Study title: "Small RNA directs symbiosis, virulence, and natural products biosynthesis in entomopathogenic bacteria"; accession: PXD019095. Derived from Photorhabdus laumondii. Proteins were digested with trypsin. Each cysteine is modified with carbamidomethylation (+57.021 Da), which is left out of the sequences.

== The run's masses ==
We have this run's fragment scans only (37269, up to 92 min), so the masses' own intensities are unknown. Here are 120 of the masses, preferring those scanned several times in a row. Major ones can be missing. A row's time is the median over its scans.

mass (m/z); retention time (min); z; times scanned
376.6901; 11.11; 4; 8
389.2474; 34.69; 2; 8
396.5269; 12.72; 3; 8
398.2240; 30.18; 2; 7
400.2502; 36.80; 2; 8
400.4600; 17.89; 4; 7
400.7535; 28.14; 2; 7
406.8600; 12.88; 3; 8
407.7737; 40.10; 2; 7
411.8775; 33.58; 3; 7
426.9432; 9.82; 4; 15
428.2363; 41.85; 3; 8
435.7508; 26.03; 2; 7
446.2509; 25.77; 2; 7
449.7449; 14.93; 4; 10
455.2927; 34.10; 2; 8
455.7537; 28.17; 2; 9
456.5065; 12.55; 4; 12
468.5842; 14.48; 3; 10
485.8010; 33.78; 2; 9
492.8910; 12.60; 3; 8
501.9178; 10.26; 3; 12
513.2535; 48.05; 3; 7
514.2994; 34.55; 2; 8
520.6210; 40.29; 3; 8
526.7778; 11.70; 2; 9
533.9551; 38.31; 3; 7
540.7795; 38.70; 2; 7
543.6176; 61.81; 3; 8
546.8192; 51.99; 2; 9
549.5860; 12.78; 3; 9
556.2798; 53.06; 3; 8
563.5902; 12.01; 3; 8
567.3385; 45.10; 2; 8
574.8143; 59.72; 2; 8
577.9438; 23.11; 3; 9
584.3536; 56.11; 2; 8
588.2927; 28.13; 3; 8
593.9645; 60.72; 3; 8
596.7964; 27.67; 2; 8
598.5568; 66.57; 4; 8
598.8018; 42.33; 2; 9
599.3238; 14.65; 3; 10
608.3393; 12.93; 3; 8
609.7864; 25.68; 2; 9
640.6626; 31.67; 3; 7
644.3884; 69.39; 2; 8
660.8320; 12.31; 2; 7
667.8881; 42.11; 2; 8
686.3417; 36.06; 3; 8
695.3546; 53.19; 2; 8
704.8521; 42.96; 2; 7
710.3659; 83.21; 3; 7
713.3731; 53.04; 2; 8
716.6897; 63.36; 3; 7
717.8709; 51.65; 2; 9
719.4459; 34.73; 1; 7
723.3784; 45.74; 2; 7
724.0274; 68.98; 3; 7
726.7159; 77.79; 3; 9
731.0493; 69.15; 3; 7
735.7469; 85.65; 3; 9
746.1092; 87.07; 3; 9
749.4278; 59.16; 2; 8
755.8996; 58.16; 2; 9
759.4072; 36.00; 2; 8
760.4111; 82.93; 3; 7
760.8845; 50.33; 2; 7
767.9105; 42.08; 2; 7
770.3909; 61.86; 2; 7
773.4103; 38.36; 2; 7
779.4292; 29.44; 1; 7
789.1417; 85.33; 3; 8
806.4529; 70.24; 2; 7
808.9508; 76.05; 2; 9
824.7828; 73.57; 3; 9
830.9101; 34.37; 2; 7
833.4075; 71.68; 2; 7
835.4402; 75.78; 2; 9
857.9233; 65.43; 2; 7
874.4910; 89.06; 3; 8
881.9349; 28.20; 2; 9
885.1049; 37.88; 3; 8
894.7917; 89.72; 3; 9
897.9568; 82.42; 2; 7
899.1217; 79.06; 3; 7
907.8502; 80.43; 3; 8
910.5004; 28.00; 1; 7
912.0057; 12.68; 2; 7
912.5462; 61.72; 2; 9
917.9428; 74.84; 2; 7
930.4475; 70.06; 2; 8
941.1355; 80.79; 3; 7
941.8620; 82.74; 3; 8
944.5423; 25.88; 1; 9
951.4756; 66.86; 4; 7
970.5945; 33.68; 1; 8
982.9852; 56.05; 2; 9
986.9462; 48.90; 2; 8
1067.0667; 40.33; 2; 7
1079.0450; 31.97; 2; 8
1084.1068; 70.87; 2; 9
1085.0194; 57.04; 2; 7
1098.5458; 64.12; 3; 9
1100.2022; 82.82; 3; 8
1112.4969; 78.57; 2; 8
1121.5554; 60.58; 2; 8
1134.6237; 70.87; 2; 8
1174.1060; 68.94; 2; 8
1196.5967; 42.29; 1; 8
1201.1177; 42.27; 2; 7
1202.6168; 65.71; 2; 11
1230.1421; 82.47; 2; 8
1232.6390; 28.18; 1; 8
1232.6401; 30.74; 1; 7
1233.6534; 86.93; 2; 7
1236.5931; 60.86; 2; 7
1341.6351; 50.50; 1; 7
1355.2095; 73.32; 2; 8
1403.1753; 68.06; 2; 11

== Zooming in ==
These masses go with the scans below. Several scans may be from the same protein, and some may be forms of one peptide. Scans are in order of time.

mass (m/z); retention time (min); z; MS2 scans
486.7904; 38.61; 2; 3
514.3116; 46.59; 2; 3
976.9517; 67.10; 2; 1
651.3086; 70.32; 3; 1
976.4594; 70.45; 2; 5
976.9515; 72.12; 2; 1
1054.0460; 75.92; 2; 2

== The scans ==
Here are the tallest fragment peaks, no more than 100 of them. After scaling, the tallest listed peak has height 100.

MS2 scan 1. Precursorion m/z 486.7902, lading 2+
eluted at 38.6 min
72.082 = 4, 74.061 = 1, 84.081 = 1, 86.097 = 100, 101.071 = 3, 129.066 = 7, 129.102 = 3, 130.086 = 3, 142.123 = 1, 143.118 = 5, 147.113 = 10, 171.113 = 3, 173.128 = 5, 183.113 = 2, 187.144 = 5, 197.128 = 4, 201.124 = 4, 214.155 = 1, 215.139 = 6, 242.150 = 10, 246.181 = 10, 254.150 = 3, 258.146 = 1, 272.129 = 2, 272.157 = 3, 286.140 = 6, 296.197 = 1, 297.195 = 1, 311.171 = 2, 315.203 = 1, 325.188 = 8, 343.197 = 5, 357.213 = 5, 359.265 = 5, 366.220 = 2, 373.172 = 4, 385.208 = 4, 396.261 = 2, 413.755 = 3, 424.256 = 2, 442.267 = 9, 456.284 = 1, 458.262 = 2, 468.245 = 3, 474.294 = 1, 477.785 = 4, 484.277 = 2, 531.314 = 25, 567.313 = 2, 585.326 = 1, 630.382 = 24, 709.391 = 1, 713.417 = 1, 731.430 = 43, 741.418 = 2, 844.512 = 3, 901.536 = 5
Suggested sequence: AGLTVGDIVK
Estimated probability: 0.99
Competing matches: none found
Peak labels: immonium L/I (86.097); y7 (731.430); y5 (531.314); y6 (630.382); y2 (246.181); b3 (242.150); y1 (147.113); b5 (442.267); b4-18 (325.188); b2 (129.066); internal LT (215.139); internal GDI (286.140); b4 (343.197); y3 (359.265); internal LT-28 (187.144); internal TV-28 (173.128); internal GL-28 (143.118); y7-18^2 (357.213); y9 (901.536); internal VGDI (385.208); internal LT-18 (197.128); internal TV (201.124); internal TVGD (373.172); prec-18^2 (477.785); immonium V (72.082); y1-18 (129.102); y1-17 (130.086); internal GLT-18 (254.150); internal GL (171.113); y8-18^2 (413.755); y8 (844.512); a2 (101.071); internal GLT (272.157); internal VGD (272.129); b5-18 (424.256); internal TV-18 (183.113); y7^2 (366.220); y4 (474.294); a3 (214.155); immonium K-17 (84.081); y7-18 (713.417); immonium T (74.061); b8-18 (709.391); internal TVG (258.146); a4 (315.203); y4-18 (456.284)

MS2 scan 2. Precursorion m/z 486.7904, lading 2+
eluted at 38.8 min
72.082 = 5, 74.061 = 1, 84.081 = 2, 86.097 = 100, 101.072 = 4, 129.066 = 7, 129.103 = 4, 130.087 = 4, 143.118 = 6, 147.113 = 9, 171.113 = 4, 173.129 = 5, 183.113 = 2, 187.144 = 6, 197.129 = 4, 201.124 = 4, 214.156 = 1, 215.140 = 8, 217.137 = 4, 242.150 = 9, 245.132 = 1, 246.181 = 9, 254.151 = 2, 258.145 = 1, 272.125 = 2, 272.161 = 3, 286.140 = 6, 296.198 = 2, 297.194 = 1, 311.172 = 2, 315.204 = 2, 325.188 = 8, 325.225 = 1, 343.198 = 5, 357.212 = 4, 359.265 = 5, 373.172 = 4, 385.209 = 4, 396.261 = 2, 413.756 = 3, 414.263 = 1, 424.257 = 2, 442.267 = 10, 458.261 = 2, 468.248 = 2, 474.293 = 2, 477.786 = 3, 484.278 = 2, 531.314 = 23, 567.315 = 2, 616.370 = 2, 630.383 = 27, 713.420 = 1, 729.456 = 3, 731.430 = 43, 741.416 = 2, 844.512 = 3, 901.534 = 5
Same precursor as scan 1 and at about the same time. The peaks in common include that scan's y2, y3, y4, y5, y6, y7, y8 and y9.
Suggested sequence: AGLTVGDIVK
Estimated probability: 0.99
Competing matches: none found
Peak labels: immonium L/I (86.097); y7 (731.430); y6 (630.383); y5 (531.314); b5 (442.267); y2 (246.181); b3 (242.150); y1 (147.113); b4-18 (325.188); internal LT (215.140); b2 (129.066); internal LT-28 (187.144); internal GL-28 (143.118); internal GDI (286.140); y9 (901.534); immonium V (72.082); b4 (343.198); y3 (359.265); internal TV-28 (173.129); internal LT-18 (197.129); internal TVGD (373.172); y7-18^2 (357.212); y1-18 (129.103); internal VGDI (385.209); a2 (101.072); internal TV (201.124); internal GL (171.113); y1-17 (130.087); prec-18^2 (477.786); y8-18^2 (413.756); y8 (844.512); internal GLT (272.161); a4 (315.204); b5-18 (424.257); internal GLT-18 (254.151); internal VGD (272.125); internal TV-18 (183.113); y4 (474.293); immonium K-17 (84.081); y8-18^2 iso1 (414.263); immonium T (74.061); y7-18 (713.420); internal TVG (258.145); a3 (214.156)

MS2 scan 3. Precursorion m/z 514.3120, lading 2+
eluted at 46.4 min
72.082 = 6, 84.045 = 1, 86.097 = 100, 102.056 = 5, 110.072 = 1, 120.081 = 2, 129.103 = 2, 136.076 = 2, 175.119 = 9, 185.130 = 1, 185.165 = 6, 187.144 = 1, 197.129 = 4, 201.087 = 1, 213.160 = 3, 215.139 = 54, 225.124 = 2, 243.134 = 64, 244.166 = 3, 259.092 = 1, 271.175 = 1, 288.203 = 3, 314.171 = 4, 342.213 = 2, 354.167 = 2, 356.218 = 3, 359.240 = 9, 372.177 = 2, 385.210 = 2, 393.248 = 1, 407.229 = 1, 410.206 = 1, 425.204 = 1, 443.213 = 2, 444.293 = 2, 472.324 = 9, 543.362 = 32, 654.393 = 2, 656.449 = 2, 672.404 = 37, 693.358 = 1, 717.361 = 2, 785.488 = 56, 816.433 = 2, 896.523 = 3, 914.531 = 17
Suggested sequence: IEIEAIAIR
Estimated probability: 0.99
Competing matches: none found
Peak labels: immonium L/I (86.097); b2 (243.134); y7 (785.488); a2 (215.139); y6 (672.404); y5 (543.362); y8 (914.531); y4 (472.324); y1 (175.119); y3 (359.240); immonium E (102.056); internal IEA (314.171); b3 (356.218); y8-18 (896.523); y2 (288.203); y6-18 (654.393); internal EIE-18 (354.167); y3-17 (342.213); internal EIE (372.177); internal EIEA (443.213); b2-18 (225.124); internal EAIA (385.210); immonium E-18 (84.045); internal EA (201.087); y2-17 (271.175); internal AI (185.130); y7^2 (393.248)

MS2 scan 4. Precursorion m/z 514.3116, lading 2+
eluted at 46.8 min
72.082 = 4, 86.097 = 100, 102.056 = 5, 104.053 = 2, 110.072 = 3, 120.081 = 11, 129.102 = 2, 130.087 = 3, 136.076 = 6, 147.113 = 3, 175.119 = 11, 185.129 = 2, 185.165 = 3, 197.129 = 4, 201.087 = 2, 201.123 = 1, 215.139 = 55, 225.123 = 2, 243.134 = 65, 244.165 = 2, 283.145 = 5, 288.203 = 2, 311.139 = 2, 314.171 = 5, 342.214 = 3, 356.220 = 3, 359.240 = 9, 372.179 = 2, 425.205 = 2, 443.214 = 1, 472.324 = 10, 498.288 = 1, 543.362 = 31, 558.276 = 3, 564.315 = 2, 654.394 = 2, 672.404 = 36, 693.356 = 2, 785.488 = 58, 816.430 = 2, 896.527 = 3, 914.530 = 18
The same precursor as scan 3 and at about the same time. Recurring here: scan 3's y1, y2, y3, y4, y5, y6, y7 and y8.
Suggested sequence: IEIEAIAIR
Estimated probability: 0.99
Competing matches: none found
Peak labels: immonium L/I (86.097); b2 (243.134); y7 (785.488); a2 (215.139); y6 (672.404); y5 (543.362); y8 (914.530); y1 (175.119); y4 (472.324); y3 (359.240); immonium E (102.056); internal IEA (314.171); y3-17 (342.214); y8-18 (896.527); b3 (356.220); y2 (288.203); b2-18 (225.123); y6-18 (654.394); internal EA (201.087); internal AI (185.129); internal EIE (372.179); internal EIEA (443.214)

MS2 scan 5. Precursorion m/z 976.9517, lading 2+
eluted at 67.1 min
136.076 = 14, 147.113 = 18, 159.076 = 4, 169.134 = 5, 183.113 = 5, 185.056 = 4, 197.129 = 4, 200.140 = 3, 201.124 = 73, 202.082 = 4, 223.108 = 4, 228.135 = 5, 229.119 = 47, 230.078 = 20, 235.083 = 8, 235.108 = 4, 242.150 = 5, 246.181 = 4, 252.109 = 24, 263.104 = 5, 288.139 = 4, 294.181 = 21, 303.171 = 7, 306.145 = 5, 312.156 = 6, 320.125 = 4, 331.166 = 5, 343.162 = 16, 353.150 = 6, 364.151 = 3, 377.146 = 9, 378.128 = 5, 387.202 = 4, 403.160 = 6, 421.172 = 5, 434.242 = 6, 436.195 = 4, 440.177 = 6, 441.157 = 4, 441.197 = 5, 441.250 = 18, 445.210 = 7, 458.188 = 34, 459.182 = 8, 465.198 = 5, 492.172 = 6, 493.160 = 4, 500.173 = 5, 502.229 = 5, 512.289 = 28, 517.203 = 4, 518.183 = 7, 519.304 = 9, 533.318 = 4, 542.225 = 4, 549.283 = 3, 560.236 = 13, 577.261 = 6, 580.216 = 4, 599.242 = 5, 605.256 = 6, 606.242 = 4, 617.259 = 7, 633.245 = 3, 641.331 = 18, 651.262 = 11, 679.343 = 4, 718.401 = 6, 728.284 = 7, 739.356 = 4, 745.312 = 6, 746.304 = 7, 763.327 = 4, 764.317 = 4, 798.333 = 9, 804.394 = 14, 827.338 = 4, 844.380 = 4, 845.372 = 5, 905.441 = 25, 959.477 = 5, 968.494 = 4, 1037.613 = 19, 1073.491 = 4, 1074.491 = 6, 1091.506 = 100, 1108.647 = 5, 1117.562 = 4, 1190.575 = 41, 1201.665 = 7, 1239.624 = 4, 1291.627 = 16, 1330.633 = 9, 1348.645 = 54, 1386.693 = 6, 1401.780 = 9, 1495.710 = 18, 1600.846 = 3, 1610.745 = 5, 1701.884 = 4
Suggested sequence: DLNDFGTVN[Deamidated]ATYEAFFK
Estimated probability: 0.90
Competing matches: none found
Peak labels: y9 (1091.506); a2 (201.124); y12 (1348.645); b2 (229.119); y10 (1190.575); b4 (458.188); y4 (512.289); y7 (905.441); y2 (294.181); internal ND (230.078); y3 (441.250); y5 (641.331); y13 (1495.710); y1 (147.113); y11 (1291.627); b3 (343.162); immonium Y (136.076); y6 (804.394); internal NDF (377.146); y12-18 (1330.633); b7-17 (746.304); b5 (605.256); a5 (577.261); b7-18 (745.312); b4-18 (440.177); internal LN (228.135); b8-17 (845.372); y14 (1610.745); internal ATYE (465.198); internal DFGT (421.172); internal FGT (306.145); internal DF (263.104); internal FGT-18 (288.139); internal DFG (320.125); b7 (763.327); internal DF-28 (235.108); b8-18 (844.380); y9-18 (1073.491); internal ND-28 (202.082); internal GT (159.076); y13-18^2 (739.356); internal LN-28 (200.140); internal YEA (364.151)

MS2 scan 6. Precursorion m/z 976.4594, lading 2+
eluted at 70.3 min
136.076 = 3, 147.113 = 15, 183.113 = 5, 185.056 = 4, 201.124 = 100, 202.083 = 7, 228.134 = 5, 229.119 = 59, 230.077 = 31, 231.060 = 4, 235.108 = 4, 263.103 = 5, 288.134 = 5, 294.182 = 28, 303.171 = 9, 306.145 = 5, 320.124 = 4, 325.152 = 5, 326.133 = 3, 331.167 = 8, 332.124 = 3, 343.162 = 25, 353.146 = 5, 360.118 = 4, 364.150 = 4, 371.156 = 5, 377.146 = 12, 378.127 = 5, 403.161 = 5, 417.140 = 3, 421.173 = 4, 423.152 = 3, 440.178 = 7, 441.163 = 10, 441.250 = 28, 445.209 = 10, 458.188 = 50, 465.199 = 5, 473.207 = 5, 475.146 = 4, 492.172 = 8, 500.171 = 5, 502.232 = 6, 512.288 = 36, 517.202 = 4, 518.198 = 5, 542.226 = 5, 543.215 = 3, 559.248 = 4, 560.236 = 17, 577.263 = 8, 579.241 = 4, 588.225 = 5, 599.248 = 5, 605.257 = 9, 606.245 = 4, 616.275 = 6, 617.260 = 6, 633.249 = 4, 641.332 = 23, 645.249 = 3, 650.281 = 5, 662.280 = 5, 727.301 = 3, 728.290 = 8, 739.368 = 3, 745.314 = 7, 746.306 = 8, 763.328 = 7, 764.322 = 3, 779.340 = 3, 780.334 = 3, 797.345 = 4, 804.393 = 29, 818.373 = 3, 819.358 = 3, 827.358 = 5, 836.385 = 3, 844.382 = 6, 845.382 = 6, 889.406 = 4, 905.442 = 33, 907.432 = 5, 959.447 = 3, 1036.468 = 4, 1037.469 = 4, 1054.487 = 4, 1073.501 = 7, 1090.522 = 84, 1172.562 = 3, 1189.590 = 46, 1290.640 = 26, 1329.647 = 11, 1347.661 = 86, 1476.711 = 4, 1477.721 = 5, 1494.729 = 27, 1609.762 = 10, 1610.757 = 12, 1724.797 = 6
Against scan 5, this peptide measures about 0.98 Da lighter. Shared peaks include that scan's b7, y1, y2, y3, y4, y5, y6 and y7. Moved by the same mass: that scan's y9 to 1090.522, y10 to 1189.590, y11 to 1290.640, y12 to 1347.661, y13 to 1494.729.
Suggested sequence: DLNDFGTVNATYEAFFK
Estimated probability: 0.99
Competing matches: none found
Peak labels: a2 (201.124); y12 (1347.661); y9 (1090.522); b2 (229.119); b4 (458.188); y10 (1189.590); y4 (512.288); y7 (905.442); internal ND (230.077); y6 (804.393); y3 (441.250); y2 (294.182); y13 (1494.729); y11 (1290.640); b3 (343.162); y5 (641.332); y1 (147.113); internal NDF (377.146); y14 iso1 (1610.757); y12-18 (1329.647); y14 (1609.762); b4-17 (441.163); b5 (605.257); b7-17 (746.306); a5 (577.263); b7-18 (745.314); y9-17 (1073.501); b4-18 (440.178); b7 (763.328); internal ND-28 (202.083); b8-18 iso1 (845.382); b8-18 (844.382); internal DF (263.103); internal LN (228.134); internal FGT (306.145); internal FGT-18 (288.134); b6 (662.280); b3-18 (325.152); internal ATYE (465.199); y13-18 iso1 (1477.721); internal YEA (364.150); internal DFG (320.124); internal DFGT (421.173); y13-18 (1476.711); internal DF-28 (235.108); b6-17 (645.249); y10-17 (1172.562); immonium Y (136.076); b7 iso1 (764.322); b3-17 (326.133)

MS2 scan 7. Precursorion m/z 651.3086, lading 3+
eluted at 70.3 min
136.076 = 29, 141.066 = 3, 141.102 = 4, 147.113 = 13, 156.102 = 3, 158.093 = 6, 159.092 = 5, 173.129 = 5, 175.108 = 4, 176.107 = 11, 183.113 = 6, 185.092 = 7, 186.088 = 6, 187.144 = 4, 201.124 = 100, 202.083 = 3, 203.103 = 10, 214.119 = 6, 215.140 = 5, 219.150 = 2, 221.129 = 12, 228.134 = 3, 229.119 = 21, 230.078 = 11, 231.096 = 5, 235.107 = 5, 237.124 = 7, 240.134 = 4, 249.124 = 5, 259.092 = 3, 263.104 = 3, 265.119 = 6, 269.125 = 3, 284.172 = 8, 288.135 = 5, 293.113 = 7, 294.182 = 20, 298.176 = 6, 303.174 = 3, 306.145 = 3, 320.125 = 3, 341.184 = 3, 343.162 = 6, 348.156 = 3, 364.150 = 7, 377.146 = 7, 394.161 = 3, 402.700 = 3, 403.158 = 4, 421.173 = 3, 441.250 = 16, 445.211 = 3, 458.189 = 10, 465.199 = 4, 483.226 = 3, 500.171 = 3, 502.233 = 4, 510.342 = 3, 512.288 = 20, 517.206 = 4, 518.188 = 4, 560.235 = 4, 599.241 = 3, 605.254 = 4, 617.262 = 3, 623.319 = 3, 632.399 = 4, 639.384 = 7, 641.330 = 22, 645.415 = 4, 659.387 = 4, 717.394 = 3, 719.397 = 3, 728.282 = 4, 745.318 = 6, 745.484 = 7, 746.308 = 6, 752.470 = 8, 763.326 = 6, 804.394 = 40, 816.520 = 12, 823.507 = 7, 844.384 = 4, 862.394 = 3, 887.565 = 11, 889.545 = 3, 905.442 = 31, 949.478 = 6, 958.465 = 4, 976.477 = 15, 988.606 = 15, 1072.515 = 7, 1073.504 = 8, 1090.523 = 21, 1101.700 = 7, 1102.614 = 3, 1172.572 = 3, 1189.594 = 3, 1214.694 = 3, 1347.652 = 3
The same neutral mass as scan 6, in a different charge state and at about the same time. The peaks in common include scan 6's y3, y4, y5, y6, y7, y9, y10 and y12.
Suggested sequence: DLNDFGTVNATYEAFFK
Estimated probability: 0.99
Competing matches: none found
Peak labels: a2 (201.124); y6 (804.394); y7 (905.442); immonium Y (136.076); y5 (641.330); y9 (1090.523); b2 (229.119); y2 (294.182); y4 (512.288); y3 (441.250); y8 (976.477); y1 (147.113); y3^2 (221.129); internal ND (230.078); b4 (458.189); y9-17 (1073.504); internal YE (293.113); internal YEA (364.150); internal TY-28 (237.124); internal NDF (377.146); y9-18 (1072.515); b7-18 (745.318); internal TY (265.119); internal VN (214.119); internal NA-28 (158.093); b3 (343.162); internal NA (186.088); b7 (763.326); internal DF-28 (235.107); internal FGT-18 (288.135); b8-18 (844.384); y8-18 (958.465); internal ATYE (465.199); b5 (605.254); b8 (862.394); internal LN (228.134); internal EAF (348.156); y10 (1189.594); internal TYE (394.161); internal ND-28 (202.083); y12 (1347.652); internal FGT (306.145); internal DF (263.104); y6^2 (402.700); internal DFGT (421.173); y5-18 (623.319); internal DFG (320.125); y10-17 (1172.572)

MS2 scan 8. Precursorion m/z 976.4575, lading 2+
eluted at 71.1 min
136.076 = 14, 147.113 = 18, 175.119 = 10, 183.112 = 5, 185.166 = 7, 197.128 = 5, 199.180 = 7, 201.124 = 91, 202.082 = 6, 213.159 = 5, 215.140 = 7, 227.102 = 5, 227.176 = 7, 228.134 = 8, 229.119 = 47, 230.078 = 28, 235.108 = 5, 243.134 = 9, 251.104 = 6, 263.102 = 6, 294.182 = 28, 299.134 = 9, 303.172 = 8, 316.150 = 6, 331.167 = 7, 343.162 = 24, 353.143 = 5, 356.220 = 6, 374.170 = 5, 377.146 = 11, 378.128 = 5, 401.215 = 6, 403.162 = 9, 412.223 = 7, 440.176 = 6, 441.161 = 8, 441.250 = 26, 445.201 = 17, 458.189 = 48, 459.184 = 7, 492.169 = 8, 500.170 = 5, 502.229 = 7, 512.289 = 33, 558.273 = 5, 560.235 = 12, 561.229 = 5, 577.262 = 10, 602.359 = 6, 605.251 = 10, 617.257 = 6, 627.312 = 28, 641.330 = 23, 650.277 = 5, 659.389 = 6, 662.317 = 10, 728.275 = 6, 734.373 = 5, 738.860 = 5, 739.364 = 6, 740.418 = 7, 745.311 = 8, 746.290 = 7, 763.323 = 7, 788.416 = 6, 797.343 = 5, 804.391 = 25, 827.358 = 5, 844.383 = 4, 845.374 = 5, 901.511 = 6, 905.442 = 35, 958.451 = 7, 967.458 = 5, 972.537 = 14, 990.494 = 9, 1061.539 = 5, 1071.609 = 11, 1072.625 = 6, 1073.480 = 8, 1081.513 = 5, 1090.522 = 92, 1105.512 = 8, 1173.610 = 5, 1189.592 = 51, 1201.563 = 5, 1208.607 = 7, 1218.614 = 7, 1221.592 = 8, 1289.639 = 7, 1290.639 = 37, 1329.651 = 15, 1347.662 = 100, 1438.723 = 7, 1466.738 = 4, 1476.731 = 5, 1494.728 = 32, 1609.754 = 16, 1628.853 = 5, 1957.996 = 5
Same neutral mass as scan 7, at another charge. Shared peaks include that scan's y3, y4, y5, y6, y7, y9, y10 and y12.
Suggested sequence: DLNDFGTVNATYEAFFK
Estimated probability: 0.99
Competing matches: none found
Peak labels: y12 (1347.662); y9 (1090.522); a2 (201.124); y10 (1189.592); b4 (458.189); b2 (229.119); y11 (1290.639); y7 (905.442); y4 (512.289); y13 (1494.728); internal ND (230.078); y2 (294.182); y3 (441.250); y6 (804.391); b3 (343.162); y5 (641.330); y1 (147.113); y14 (1609.754); y12-18 (1329.651); immonium Y (136.076); internal NDF (377.146); a5 (577.262); b5 (605.251); b4-17 (441.161); b7-18 (745.311); internal LN (228.134); b7 (763.323); b4 iso1 (459.184); internal ND-28 (202.082); b4-18 (440.176); y13-18^2 iso1 (739.364); internal DF (263.102); internal DF-28 (235.108); prec-18^2 (967.458); b8-17 (845.374); y13-18^2 (738.860); b8-18 (844.383)

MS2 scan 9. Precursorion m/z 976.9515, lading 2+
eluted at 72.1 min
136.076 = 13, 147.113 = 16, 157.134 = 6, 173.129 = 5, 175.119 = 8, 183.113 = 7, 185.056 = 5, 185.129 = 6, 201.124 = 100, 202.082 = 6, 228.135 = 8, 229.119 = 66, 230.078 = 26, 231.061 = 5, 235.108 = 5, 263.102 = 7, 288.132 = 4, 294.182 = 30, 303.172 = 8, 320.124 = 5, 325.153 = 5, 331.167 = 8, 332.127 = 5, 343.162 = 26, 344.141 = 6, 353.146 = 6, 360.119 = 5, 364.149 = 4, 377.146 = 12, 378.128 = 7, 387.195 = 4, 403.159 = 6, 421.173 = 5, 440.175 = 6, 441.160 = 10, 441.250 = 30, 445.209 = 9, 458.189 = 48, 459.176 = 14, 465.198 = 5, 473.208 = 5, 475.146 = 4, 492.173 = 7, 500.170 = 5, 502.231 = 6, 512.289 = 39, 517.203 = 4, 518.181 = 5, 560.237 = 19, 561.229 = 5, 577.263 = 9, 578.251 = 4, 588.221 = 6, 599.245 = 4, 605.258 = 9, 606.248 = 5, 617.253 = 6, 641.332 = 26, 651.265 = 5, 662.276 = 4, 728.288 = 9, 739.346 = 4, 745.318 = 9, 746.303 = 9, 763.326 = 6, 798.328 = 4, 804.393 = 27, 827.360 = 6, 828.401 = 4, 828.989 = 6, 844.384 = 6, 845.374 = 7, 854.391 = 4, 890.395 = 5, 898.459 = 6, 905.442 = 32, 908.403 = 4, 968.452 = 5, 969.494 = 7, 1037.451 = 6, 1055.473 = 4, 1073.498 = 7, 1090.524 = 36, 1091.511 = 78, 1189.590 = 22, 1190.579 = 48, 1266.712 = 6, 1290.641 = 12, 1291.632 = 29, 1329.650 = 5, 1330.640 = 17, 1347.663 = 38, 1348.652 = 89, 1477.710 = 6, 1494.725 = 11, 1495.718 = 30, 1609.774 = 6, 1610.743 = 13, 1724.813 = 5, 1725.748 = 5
The same precursor as scan 5, but 5 min later. Shared peaks include that scan's y6, y7, y9, y10, y11, y12, y13 and y14.
Suggested sequence: DLNDFGTVN[Deamidated]ATYEAFFK
Estimated probability: 0.95
Competing matches: none found
Peak labels: a2 (201.124); y12 (1348.652); y9 (1091.511); b2 (229.119); y10 (1190.579); b4 (458.189); y4 (512.289); y7 (905.442); y2 (294.182); y13 (1495.718); y3 (441.250); y11 (1291.632); y6 (804.393); internal ND (230.078); y5 (641.332); b3 (343.162); y12-18 (1330.640); y1 (147.113); y14 (1610.743); immonium Y (136.076); internal NDF (377.146); b4-17 (441.160); b7-17 (746.303); b5 (605.258); b7-18 (745.318); a5 (577.263); internal LN (228.135); b8-17 (845.374); internal DF (263.102); y9-18 (1073.498); b7 (763.326); internal ND-28 (202.082); b4-18 (440.175); b8-18 (844.384); y13-18 (1477.710); b3-18 (325.153); internal DF-28 (235.108); internal ATYE (465.198); internal DFGT (421.173); internal DFG (320.124); internal TVN[Deamidated]A (387.195); y15-17^2 (854.391); internal YEA (364.149); b6 (662.276)

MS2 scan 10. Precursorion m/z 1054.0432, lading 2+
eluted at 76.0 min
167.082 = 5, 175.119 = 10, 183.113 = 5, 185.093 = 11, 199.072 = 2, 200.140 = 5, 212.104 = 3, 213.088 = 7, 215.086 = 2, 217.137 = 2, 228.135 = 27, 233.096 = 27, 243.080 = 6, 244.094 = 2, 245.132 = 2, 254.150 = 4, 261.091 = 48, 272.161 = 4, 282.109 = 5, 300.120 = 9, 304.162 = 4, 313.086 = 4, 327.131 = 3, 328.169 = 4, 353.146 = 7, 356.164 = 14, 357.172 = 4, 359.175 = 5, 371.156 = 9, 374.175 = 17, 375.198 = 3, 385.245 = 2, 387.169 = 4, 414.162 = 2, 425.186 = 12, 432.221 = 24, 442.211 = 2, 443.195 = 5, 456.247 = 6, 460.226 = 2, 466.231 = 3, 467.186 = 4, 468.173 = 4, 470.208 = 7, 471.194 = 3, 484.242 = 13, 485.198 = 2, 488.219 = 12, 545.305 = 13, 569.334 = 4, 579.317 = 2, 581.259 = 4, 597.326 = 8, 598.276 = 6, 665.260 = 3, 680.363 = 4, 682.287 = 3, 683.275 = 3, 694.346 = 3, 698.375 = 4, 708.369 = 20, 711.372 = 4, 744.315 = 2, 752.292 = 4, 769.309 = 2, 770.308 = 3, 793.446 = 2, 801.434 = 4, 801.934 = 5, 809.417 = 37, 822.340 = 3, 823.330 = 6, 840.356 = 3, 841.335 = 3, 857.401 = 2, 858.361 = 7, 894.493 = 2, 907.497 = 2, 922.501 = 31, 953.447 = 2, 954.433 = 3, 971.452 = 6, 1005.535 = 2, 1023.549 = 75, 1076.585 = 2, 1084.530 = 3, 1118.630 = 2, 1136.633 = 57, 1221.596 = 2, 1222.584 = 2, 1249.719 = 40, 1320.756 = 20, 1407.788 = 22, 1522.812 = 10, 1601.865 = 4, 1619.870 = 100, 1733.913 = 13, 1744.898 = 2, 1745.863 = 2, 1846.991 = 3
Suggested sequence: no confident match

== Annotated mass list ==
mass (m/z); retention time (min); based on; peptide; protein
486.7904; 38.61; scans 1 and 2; AGLTVGDIVK; 2-iminobutanoate/2-iminopropanoate deaminase (A0A6L9JJ09)
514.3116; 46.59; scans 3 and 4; IEIEAIAIR; 2-iminobutanoate/2-iminopropanoate deaminase (A0A6L9JJ09)
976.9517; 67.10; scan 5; DLNDFGTVN[Deamidated]ATYEAFFK; 2-iminobutanoate/2-iminopropanoate deaminase (A0A6L9JJ09)
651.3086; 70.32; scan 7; DLNDFGTVNATYEAFFK; 2-iminobutanoate/2-iminopropanoate deaminase (A0A6L9JJ09)
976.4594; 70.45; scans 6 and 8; DLNDFGTVNATYEAFFK; 2-iminobutanoate/2-iminopropanoate deaminase (A0A6L9JJ09)
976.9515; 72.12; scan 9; DLNDFGTVN[Deamidated]ATYEAFFK; 2-iminobutanoate/2-iminopropanoate deaminase (A0A6L9JJ09)
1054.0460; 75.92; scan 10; unlabelled; -

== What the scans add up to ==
- Scans 1, 2, 3, 4, 5, 6, 7, 8 and 9: 3 peptides of 2-iminobutanoate/2-iminopropanoate deaminase (GPY51_10205, A0A6L9JJ09). These scans cover residues 64-73, 80-96 and 119-127 of its 128 residues.